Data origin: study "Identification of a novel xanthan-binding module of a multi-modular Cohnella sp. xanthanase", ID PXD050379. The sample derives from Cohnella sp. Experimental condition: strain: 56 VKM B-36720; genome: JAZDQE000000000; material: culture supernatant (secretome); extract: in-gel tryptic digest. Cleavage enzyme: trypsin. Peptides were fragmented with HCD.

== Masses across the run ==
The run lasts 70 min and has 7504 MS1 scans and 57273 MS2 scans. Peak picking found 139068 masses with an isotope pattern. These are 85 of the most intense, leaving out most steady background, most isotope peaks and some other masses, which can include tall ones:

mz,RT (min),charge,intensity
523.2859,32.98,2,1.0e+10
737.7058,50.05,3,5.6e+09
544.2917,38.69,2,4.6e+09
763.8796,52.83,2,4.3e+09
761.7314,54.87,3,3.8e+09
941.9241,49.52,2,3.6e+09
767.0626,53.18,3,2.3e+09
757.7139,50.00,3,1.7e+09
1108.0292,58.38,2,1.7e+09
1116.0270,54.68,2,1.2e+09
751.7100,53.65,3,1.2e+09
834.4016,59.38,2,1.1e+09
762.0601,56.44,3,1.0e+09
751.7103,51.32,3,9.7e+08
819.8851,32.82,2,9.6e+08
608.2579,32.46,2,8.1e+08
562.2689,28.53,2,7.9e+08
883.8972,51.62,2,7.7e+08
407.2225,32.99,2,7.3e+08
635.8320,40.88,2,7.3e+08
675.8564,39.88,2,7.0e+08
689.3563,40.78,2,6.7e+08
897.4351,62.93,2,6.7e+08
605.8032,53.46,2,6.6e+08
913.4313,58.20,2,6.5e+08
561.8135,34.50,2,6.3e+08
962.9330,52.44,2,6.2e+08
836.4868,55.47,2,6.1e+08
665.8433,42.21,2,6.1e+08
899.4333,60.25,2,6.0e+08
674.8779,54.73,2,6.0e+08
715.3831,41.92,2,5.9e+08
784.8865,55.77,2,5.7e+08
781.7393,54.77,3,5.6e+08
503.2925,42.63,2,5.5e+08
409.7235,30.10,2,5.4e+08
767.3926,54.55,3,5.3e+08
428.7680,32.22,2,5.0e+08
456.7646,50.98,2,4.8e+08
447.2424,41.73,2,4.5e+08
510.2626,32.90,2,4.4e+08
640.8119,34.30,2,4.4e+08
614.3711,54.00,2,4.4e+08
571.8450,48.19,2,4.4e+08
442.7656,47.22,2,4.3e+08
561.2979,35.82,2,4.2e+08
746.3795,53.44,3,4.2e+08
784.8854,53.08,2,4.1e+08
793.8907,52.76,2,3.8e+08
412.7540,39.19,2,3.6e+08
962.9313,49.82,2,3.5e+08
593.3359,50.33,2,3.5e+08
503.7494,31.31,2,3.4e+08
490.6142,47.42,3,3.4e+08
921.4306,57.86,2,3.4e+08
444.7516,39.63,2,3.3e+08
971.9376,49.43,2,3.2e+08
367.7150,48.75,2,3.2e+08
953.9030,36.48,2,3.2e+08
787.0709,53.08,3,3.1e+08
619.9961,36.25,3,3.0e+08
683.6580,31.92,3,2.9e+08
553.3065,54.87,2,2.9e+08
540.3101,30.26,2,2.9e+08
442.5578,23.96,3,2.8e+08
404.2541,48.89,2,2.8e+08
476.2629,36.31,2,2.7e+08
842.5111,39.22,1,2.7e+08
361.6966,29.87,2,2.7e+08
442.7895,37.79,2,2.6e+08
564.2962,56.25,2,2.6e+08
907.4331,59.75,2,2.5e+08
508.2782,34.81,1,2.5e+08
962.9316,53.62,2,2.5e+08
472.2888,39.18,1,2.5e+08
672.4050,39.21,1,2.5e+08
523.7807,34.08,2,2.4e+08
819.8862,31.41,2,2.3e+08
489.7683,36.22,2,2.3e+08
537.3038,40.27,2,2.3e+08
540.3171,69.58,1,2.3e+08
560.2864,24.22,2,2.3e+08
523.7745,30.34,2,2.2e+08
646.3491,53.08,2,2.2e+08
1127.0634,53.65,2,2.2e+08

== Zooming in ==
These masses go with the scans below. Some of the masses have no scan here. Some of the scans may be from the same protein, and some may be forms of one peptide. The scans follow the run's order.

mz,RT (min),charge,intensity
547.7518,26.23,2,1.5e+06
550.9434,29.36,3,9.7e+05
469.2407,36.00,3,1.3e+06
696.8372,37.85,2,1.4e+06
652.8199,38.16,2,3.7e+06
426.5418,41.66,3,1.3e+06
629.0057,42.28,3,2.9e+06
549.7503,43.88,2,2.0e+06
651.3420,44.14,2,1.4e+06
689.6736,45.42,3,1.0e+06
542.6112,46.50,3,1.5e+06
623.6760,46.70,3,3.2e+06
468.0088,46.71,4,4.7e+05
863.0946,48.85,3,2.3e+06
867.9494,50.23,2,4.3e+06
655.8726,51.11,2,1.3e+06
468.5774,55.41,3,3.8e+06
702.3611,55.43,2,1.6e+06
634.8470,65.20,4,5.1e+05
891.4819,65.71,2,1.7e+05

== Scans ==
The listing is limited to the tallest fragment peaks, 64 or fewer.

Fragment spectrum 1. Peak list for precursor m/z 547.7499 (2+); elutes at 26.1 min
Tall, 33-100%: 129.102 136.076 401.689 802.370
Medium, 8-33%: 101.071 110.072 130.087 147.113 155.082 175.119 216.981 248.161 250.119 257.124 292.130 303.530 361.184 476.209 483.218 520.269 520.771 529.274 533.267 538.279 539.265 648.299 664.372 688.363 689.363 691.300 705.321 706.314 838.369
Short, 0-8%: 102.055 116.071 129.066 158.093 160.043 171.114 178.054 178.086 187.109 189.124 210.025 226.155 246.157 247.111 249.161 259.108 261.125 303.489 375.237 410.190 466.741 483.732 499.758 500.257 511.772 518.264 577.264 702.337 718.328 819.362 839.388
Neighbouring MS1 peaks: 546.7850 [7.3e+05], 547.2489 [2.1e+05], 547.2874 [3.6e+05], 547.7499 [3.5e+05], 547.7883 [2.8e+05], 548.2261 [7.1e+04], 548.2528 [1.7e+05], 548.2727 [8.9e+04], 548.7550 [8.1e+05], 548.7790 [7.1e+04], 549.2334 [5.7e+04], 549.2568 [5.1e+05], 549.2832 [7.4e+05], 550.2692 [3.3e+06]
Peptide call: GAYPGDSAEAR isolated at M+1 [secure, 99%]
Peak labels: 175.119: y1 | 246.157: y2 | 533.267: y5 | 648.299: y6 | 705.321: y7 | 802.370: y8 | 401.689: y8++ | 483.218: y9++ | 129.066: b2 | 292.130: b3 | 158.093: y1-NH3 | 101.071: a2 | 155.082: internal PG | 261.125: internal YP | 102.055: immonium E | 136.076: immonium Y

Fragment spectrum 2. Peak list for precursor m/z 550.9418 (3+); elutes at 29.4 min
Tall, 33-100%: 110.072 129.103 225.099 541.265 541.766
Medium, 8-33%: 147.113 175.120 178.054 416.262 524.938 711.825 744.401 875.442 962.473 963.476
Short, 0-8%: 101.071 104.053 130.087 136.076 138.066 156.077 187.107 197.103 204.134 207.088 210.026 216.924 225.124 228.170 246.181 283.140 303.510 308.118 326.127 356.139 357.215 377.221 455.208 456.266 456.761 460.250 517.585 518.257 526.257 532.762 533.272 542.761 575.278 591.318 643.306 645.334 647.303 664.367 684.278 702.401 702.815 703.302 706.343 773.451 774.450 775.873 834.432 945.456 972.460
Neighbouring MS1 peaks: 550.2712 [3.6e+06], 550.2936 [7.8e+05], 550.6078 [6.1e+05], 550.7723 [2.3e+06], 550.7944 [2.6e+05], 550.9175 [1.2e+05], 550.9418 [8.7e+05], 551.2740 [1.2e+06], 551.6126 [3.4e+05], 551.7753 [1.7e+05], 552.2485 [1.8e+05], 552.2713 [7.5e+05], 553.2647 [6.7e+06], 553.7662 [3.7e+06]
Peptide call: VKEGGDETKDVDMVK isolated at M+1 [probable, 90%]
Peak labels: 147.113: y1 | 246.181: y2 | 377.221: y3 | 591.318: y5 | 706.343: y6 | 834.432: y7 | 532.762: y9++ | 647.303: y12++ | 711.825: y13++ | 775.873: y14++ | 517.585: y14+++ | 228.170: b2 | 357.215: b3 | 702.815: b13++ | 129.103: y1-H2O | 130.087: y1-NH3 | 703.302: y13-NH3++ | 104.053: immonium M

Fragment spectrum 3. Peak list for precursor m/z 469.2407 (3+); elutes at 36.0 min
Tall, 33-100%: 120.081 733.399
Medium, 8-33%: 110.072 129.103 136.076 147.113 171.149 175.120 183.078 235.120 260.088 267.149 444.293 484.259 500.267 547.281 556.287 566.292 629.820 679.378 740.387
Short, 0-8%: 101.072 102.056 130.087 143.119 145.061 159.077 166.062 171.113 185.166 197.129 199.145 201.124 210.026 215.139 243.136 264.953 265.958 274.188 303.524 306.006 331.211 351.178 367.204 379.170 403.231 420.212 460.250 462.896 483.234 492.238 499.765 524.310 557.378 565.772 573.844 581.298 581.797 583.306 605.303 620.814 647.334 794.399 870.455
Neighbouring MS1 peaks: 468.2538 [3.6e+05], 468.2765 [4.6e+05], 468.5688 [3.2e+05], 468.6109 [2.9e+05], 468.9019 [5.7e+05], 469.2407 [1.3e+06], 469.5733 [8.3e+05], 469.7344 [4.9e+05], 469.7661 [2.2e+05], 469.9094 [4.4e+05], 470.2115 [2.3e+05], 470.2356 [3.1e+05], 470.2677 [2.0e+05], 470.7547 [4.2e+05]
Peptide call: FFGSPHPEGFRK [secure, 99%]
Peak labels: 147.113: y1 | 733.399: y6 | 367.204: y6++ | 870.455: y7 | 484.259: y8++ | 556.287: y10++ | 629.820: y11++ | 420.212: y11+++ | 129.103: y1-H2O | 130.087: y1-NH3 | 547.281: y10-H2O++ | 620.814: y11-H2O++ | 267.149: a2 | 145.061: internal GS | 235.120: internal PH | 379.170: internal GSPH | 102.056: immonium E | 110.072: immonium H | 120.081: immonium F

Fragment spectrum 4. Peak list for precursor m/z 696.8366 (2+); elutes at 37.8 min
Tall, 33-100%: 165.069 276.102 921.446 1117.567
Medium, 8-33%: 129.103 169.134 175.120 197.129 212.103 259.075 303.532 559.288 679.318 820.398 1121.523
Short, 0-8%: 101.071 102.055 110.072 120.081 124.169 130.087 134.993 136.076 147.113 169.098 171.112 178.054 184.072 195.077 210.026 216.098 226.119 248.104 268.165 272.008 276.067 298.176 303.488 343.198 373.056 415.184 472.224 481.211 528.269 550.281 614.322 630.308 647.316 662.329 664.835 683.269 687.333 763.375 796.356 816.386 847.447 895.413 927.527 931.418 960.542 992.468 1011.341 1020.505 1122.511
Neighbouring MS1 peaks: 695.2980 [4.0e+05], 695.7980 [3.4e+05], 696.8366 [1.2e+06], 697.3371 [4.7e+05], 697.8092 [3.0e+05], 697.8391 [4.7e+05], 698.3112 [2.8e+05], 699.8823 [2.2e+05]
Peptide call: M[+15.9949]QPVTGTMNIER [secure, 99%]
Peak labels: 175.120: y1 | 662.329: y5 | 763.375: y6 | 820.398: y7 | 921.446: y8 | 1020.505: y9 | 1117.567: y10 | 559.288: y10++ | 276.102: b2 | 472.224: b4 | 550.281: y10-H2O++ | 212.103: b2-CH4SO | 259.075: b2-NH3 | 248.104: a2 | 664.835: parent-CH4SO++ | 169.134: internal PV-CO | 197.129: internal PV | 226.119: internal QP | 298.176: internal PVT | 101.071: immonium Q | 102.055: immonium E

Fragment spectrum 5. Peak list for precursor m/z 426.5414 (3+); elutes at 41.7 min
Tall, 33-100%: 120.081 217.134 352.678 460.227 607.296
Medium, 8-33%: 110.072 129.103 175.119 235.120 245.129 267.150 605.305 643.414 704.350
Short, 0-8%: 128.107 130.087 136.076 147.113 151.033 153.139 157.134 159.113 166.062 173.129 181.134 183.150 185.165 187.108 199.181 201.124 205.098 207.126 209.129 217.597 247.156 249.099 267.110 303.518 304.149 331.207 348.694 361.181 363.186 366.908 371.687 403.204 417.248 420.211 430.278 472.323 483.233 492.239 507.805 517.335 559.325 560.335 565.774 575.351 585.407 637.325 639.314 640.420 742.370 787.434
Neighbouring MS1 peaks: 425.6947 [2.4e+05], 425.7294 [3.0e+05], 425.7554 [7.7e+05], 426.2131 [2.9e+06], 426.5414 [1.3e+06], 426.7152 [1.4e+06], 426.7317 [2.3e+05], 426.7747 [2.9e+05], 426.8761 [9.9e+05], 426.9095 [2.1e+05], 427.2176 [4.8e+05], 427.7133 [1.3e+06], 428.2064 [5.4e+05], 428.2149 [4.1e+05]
Compared with scan 3, this peptide measures about 128.10 Da lighter. Moved by the same mass, divided by the ion's charge: scan 3's y6 to 605.305 (y5 here), y7 to 742.370 (y6 here), y8++ to 420.211 (y7++ here), y10++ to 492.239 (y9++ here), y11++ to 565.774 (y10++ here).
Peptide call: FFGSPHPEGFR [secure, 99%]
Peak labels: 175.119: y1 | 605.305: y5 | 742.370: y6 | 371.687: y6++ | 420.211: y7++ | 492.239: y9++ | 565.774: y10++ | 483.233: y9-H2O++ | 267.150: a2 | 110.072: immonium H | 120.081: immonium F

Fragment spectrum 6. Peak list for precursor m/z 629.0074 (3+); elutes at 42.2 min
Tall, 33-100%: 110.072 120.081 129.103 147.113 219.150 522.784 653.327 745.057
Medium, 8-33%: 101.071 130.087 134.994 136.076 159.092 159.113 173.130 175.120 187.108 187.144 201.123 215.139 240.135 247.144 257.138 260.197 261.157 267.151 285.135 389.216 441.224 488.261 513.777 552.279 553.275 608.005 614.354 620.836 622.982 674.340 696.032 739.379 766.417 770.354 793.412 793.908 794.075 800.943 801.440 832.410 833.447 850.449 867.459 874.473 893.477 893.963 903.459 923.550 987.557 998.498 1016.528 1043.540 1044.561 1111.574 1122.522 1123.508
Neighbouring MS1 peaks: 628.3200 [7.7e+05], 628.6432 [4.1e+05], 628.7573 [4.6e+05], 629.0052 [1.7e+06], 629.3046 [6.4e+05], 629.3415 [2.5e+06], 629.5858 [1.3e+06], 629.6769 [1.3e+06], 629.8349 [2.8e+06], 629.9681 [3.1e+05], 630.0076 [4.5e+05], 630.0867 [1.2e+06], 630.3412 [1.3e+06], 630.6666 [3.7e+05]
Peptide call: HFGVSNQKPM[+15.9949]QIELLK [secure, 99%]
Peak labels: 147.113: y1 | 260.197: y2 | 187.144: y3++ | 987.557: y8 | 800.943: y14++ | 874.473: y15++ | 285.135: b2 | 441.224: b4 | 770.354: b7 | 129.103: y1-H2O | 130.087: y1-NH3 | 257.138: a2 | 101.071: immonium Q | 110.072: immonium H | 120.081: immonium F | 801.440: y14++ M+1

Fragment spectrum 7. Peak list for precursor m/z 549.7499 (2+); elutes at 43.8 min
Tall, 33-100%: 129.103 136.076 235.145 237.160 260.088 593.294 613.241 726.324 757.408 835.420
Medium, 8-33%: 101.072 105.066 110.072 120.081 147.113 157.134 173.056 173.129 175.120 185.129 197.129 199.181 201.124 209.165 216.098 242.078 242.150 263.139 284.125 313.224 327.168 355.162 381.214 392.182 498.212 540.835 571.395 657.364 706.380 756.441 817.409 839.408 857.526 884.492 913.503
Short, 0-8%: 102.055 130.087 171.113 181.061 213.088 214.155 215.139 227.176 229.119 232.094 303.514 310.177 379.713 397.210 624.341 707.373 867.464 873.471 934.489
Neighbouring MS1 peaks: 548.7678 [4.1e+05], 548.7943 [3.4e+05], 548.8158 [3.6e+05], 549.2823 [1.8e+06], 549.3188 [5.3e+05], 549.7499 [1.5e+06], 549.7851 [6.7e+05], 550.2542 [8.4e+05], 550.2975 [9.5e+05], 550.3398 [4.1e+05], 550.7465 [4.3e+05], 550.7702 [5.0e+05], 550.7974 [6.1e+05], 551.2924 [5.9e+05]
Peptide call: DGSILDYC[+57.0215]R [secure, 99%]
Peak labels: 175.120: y1 | 498.212: y3 | 613.241: y4 | 726.324: y5 | 839.408: y6 | 173.056: b2 | 260.088: b3 | 242.078: b3-H2O | 355.162: b4-H2O | 232.094: a3 | 392.182: internal LDY | 136.076: immonium Y

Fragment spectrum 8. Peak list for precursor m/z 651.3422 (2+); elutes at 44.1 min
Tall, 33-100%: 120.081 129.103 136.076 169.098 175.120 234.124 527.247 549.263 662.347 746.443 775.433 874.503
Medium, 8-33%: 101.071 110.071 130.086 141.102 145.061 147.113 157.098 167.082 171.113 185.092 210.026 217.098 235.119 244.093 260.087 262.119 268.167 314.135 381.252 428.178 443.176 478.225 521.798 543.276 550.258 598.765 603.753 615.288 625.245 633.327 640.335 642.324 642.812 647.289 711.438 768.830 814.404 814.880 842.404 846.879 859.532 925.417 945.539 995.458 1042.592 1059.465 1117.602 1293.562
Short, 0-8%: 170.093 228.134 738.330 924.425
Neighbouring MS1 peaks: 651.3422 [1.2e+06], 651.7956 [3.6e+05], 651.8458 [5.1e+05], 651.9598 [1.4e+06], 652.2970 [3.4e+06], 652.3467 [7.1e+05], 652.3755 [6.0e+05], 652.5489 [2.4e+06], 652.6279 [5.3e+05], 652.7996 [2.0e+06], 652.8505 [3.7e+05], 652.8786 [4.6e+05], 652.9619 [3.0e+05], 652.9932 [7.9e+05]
Peptide call: SGDPAVLIASSER [secure, 99%]
Peak labels: 175.120: y1 | 478.225: y4 | 549.263: y5 | 662.347: y6 | 775.433: y7 | 874.503: y8 | 945.539: y9 | 1042.592: y10 | 521.798: y10++ | 145.061: b2 | 260.087: b3 | 428.178: b5 | 527.247: b6 | 640.335: b7 | 268.167: internal PAV | 381.252: internal PAVL

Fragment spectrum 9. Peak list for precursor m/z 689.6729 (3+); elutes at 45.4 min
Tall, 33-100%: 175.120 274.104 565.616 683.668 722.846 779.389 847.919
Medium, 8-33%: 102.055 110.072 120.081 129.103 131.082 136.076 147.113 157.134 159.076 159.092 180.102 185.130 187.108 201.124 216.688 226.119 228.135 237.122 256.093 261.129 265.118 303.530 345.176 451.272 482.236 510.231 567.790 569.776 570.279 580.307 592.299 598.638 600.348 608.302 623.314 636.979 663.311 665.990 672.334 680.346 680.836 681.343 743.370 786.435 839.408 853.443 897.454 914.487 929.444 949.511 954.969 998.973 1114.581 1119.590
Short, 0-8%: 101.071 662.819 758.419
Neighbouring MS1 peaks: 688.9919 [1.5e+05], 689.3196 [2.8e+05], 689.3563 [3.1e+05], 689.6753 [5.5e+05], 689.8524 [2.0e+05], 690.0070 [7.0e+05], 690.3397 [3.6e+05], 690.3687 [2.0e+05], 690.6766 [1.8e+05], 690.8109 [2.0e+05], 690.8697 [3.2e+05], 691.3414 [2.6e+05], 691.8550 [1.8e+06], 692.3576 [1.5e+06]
Peptide call: ASDVHLTREEWYEIYR [secure, 99%]
Peak labels: 175.120: y1 | 451.272: y3 | 580.307: y4 | 743.370: y5 | 929.444: y6 | 722.846: y10++ | 779.389: y11++ | 847.919: y12++ | 897.454: y13++ | 598.638: y13+++ | 954.969: y14++ | 636.979: y14+++ | 665.990: y15+++ | 159.076: b2 | 274.104: b3 | 510.231: b5 | 623.314: b6 | 569.776: b10++ | 662.819: b11++ | 663.311: y9-H2O++ | 839.408: y12-NH3++ | 256.093: b3-H2O | 131.082: a2 | 482.236: a5 | 683.668: parent-H2O+++ | 102.055: immonium E | 110.072: immonium H | 136.076: immonium Y | 159.092: immonium W | 570.279: b10++ M+1

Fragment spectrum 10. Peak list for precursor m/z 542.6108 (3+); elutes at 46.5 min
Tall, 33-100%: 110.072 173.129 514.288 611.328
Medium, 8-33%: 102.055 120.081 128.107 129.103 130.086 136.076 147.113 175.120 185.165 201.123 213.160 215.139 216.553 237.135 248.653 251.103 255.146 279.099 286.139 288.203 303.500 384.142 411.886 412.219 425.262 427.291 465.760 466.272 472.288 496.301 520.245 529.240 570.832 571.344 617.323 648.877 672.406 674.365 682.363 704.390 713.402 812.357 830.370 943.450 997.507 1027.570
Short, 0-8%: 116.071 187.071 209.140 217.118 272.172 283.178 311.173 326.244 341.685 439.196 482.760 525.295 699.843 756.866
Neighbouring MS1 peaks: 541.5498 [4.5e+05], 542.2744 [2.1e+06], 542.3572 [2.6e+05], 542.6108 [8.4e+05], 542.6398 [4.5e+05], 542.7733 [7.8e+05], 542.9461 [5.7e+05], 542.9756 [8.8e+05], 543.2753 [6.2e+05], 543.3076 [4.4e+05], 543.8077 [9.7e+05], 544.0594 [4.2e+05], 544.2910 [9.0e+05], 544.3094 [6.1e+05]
Peptide call: DYIHVSDLADAHIR isolated at M+1 [secure, 99%]
Peak labels: 175.120: y1 | 288.203: y2 | 425.262: y3 | 496.301: y4 | 248.653: y4++ | 611.328: y5 | 682.363: y6 | 341.685: y6++ | 997.507: y9 | 617.323: y11++ | 411.886: y11+++ | 279.099: b2 | 529.240: b4 | 830.370: b7 | 943.450: b8 | 812.357: b7-H2O | 251.103: a2 | 439.196: internal HVSD | 110.072: immonium H | 136.076: immonium Y | 412.219: y11+++ M+1

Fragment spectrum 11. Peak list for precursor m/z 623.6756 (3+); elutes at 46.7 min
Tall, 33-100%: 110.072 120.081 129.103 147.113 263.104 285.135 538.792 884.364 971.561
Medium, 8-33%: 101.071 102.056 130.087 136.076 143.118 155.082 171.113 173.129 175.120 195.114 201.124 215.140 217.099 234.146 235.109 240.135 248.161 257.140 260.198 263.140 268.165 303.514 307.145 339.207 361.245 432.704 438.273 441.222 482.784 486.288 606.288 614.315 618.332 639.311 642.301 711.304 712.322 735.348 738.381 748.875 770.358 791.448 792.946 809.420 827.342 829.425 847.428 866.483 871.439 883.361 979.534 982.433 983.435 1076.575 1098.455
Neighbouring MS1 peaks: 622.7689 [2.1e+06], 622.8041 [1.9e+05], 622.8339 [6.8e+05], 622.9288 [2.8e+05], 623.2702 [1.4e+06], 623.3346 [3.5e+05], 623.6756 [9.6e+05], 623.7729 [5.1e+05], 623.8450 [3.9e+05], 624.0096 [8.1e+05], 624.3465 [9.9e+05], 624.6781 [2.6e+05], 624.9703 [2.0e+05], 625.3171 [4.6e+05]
Compared with scan 6, the neutral mass is about 16.00 Da lighter. The peaks in common include that scan's b2, b4, b7, y1 and y2. Moved by the same mass, divided by the ion's charge: that scan's y8 to 971.561, y14++ to 792.946, y15++ to 866.483.
Peptide call: HFGVSNQKPMQIELLK [secure, 99%]
Peak labels: 147.113: y1 | 260.198: y2 | 971.561: y8 | 486.288: y8++ | 792.946: y14++ | 866.483: y15++ | 285.135: b2 | 441.222: b4 | 642.301: b6 | 770.358: b7 | 748.875: b13++ | 129.103: y1-H2O | 130.087: y1-NH3 | 257.140: a2 | 101.071: immonium Q | 102.056: immonium E | 110.072: immonium H | 120.081: immonium F

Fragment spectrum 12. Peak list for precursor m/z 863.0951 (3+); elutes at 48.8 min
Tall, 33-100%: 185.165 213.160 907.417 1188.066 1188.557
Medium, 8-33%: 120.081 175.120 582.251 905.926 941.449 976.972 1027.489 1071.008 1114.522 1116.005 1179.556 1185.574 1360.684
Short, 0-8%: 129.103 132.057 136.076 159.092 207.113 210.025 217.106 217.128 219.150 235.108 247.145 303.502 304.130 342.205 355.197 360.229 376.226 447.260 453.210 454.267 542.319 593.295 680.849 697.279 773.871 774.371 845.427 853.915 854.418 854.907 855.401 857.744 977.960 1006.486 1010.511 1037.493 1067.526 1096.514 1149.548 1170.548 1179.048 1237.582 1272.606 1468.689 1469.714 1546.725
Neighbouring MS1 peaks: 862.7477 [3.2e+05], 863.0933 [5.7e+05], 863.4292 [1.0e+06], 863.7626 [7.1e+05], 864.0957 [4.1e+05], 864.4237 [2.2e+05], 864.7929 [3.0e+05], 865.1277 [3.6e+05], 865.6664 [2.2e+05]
Peptide call: IVFSSTAATYGEPEKVPIDEYDR [secure, 99%]
Peak labels: 175.120: y1 | 453.210: y3 | 582.251: y4 | 697.279: y5 | 907.417: y7 | 1006.486: y8 | 1360.684: y11 | 680.849: y11++ | 1546.725: y13 | 773.871: y13++ | 855.401: y14++ | 905.926: y15++ | 941.449: y16++ | 976.972: y17++ | 1027.489: y18++ | 1071.008: y19++ | 1114.522: y20++ | 1188.066: y21++ | 1237.582: y22++ | 213.160: b2 | 360.229: b3 | 447.260: b4 | 1179.048: y21-H2O++ | 1179.556: y21-NH3++ | 185.165: a2 | 207.113: internal FS-CO | 219.150: internal VF-CO | 235.108: internal FS | 247.145: internal VF | 355.197: internal PEK | 454.267: internal PEKV | 120.081: immonium F | 136.076: immonium Y | 774.371: y13++ M+1

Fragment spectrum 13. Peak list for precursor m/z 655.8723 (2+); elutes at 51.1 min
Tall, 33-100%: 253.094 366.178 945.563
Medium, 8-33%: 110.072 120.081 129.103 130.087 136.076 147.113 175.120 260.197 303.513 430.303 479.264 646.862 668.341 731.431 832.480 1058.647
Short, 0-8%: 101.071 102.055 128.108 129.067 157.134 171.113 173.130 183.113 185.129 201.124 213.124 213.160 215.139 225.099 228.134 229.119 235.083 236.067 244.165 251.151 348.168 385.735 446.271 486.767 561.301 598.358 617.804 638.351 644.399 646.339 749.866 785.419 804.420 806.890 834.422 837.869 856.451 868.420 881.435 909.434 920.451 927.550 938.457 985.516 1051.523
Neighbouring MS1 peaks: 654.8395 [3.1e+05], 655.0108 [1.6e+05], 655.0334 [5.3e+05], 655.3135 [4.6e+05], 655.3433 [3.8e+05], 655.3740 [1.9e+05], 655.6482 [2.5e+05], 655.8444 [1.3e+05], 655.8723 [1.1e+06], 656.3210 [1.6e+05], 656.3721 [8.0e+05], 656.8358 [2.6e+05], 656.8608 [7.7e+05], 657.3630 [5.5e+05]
Peptide call: DHILTSVDGILK [secure, 99%]
Peak labels: 147.113: y1 | 260.197: y2 | 430.303: y4 | 644.399: y6 | 731.431: y7 | 832.480: y8 | 945.563: y9 | 1058.647: y10 | 598.358: y11++ | 253.094: b2 | 366.178: b3 | 479.264: b4 | 881.435: b8 | 938.457: b9 | 129.103: y1-H2O | 130.087: y1-NH3 | 927.550: y9-H2O | 235.083: b2-H2O | 348.168: b3-H2O | 920.451: b9-H2O | 225.099: a2 | 646.862: parent-H2O++ | 171.113: internal GI | 215.139: internal LT | 251.151: internal HI | 110.072: immonium H

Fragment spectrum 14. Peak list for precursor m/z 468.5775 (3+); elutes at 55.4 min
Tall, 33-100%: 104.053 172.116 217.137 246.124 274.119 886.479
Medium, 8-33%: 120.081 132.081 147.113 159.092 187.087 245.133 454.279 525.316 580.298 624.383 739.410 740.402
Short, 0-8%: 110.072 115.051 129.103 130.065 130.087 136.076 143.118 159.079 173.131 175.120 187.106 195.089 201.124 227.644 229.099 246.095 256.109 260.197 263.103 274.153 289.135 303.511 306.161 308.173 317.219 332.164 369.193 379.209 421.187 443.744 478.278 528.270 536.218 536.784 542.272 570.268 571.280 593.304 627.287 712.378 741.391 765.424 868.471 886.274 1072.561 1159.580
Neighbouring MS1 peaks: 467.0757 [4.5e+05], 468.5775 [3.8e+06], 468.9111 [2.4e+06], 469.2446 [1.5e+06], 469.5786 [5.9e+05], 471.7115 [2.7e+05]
Peptide call: MISWFDVAHGIK [secure, 99%]
Peak labels: 147.113: y1 | 260.197: y2 | 317.219: y3 | 454.279: y4 | 227.644: y4++ | 525.316: y5 | 624.383: y6 | 739.410: y7 | 886.479: y8 | 443.744: y8++ | 1072.561: y9 | 536.784: y9++ | 580.298: y10++ | 245.133: b2 | 332.164: b3 | 129.103: y1-H2O | 130.087: y1-NH3 | 868.471: y8-H2O | 528.270: y9-NH3++ | 217.137: a2 | 173.131: internal IS-CO | 195.089: internal HG | 201.124: internal IS | 246.124: internal SW-CO | 256.109: internal SW-H2O | 263.103: internal FD | 274.119: internal SW | 308.173: internal VAH | 379.209: internal AHGI | 421.187: internal SWF | 536.218: internal SWFD | 104.053: immonium M | 110.072: immonium H | 120.081: immonium F | 159.092: immonium W

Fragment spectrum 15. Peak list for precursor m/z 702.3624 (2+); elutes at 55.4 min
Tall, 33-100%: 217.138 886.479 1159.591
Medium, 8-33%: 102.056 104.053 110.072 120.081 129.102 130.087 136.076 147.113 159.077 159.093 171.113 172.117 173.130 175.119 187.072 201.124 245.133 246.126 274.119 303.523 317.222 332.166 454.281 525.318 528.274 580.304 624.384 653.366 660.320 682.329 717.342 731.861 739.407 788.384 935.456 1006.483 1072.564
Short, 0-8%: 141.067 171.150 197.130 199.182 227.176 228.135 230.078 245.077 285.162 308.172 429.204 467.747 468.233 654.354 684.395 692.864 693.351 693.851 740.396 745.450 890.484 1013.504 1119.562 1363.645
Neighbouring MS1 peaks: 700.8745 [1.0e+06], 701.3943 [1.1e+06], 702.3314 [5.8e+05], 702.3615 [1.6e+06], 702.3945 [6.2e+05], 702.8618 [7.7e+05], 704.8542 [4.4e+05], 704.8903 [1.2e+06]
The same neutral mass as scan 14, at another charge and at about the same time. Recurring here: scan 14's y3, y4, y5, y6, y7, y8, y9 and y10++.
Peptide call: MISWFDVAHGIK [secure, 99%]
Peak labels: 147.113: y1 | 317.222: y3 | 454.281: y4 | 525.318: y5 | 624.384: y6 | 739.407: y7 | 886.479: y8 | 1072.564: y9 | 1159.591: y10 | 580.304: y10++ | 245.133: b2 | 332.166: b3 | 129.102: y1-H2O | 130.087: y1-NH3 | 528.274: y9-NH3++ | 217.138: a2 | 693.351: parent-H2O++ | 693.851: parent-NH3++ | 171.113: internal VA | 173.130: internal IS-CO | 201.124: internal IS | 246.126: internal SW-CO | 274.119: internal SW | 308.172: internal VAH | 104.053: immonium M | 110.072: immonium H | 120.081: immonium F | 159.093: immonium W

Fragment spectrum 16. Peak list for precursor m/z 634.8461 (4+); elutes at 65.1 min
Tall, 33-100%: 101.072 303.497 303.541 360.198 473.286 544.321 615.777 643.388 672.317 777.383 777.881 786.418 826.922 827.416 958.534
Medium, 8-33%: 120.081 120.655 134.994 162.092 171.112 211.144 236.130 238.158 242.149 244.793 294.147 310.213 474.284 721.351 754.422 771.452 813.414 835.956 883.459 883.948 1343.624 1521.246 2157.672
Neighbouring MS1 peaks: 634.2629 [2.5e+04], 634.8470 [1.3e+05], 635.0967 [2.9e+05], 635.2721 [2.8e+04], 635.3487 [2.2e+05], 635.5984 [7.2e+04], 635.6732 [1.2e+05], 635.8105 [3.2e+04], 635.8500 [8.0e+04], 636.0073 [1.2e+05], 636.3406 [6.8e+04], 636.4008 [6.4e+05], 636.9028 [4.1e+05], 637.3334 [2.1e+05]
Peptide call: not identified

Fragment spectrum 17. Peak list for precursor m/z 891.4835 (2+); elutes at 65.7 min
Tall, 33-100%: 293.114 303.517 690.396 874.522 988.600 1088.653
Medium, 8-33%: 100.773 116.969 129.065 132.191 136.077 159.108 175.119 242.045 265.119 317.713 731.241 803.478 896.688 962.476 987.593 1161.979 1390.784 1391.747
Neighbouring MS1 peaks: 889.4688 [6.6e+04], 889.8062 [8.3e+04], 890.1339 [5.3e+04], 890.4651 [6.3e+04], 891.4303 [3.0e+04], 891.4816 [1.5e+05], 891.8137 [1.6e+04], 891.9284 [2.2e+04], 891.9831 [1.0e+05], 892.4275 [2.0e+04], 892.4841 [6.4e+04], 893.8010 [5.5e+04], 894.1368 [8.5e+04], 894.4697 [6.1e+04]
Peptide call: YEVSNTTIAIAW[+31.9898]LLR [probable, 85%]
Peak labels: 175.119: y1 | 690.396: y5 | 803.478: y6 | 874.522: y7 | 987.593: y8 | 1088.653: y9 | 1390.784: y12 | 293.114: b2 | 265.119: a2 | 136.077: immonium Y

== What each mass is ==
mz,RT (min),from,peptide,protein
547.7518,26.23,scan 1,GAYPGDSAEAR isolated at M+1,accA
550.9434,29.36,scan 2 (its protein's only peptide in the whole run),VKEGGDETKDVDMVK isolated at M+1,Dps family protein (A0ABT6TTU6) (rests on one peptide)
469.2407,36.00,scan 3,FFGSPHPEGFRK,accA
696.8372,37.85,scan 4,M[+15.9949]QPVTGTMNIER,Aldo/keto reductase family oxidoreductase (A0ABT6TSR2)
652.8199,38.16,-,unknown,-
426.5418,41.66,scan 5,FFGSPHPEGFR,accA
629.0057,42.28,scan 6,HFGVSNQKPM[+15.9949]QIELLK,Aldo/keto reductase family oxidoreductase (A0ABT6TSR2)
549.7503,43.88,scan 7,DGSILDYC[+57.0215]R,Aldo/keto reductase family oxidoreductase (A0ABT6TSR2)
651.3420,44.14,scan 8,SGDPAVLIASSER,galE
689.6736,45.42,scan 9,ASDVHLTREEWYEIYR,Aldo/keto reductase family oxidoreductase (A0ABT6TSR2)
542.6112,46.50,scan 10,DYIHVSDLADAHIR isolated at M+1,galE
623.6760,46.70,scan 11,HFGVSNQKPMQIELLK,Aldo/keto reductase family oxidoreductase (A0ABT6TSR2)
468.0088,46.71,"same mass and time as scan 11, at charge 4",HFGVSNQKPMQIELLK,Aldo/keto reductase family oxidoreductase (A0ABT6TSR2)
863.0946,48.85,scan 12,IVFSSTAATYGEPEKVPIDEYDR,galE
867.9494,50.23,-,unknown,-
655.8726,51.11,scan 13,DHILTSVDGILK,Aldo/keto reductase family oxidoreductase (A0ABT6TSR2)
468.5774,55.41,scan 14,MISWFDVAHGIK,galE
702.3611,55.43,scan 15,MISWFDVAHGIK,galE
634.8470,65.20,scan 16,unknown,-
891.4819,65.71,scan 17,YEVSNTTIAIAW[+31.9898]LLR,Aldo/keto reductase family oxidoreductase (A0ABT6TSR2)

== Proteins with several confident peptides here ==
- Scans 1, 3 and 5: 3 peptides of Acetyl-coenzyme A carboxylase carboxyl transferase subunit alpha (accA, A0ABT6TCM5, Cohnella hashimotonis). These scans cover residues 127-138 and 161-171 of its 321 residues.
- Scans 4, 6, 7, 9, 11, 13 and 17: 6 peptides of Aldo/keto reductase family oxidoreductase (KB449_33520, A0ABT6TSR2, Cohnella hashimotonis). These scans cover residues 93-104, 143-158, 197-205, 246-260, 265-276 and 283-298 of its 305 residues.
- Scans 8, 10, 12, 14 and 15: 4 peptides of UDP-glucose 4-epimerase (galE, A0ABT6TL47, Cohnella hashimotonis). These scans cover residues 111-133, 150-161, 221-234 and 282-294 of its 328 residues.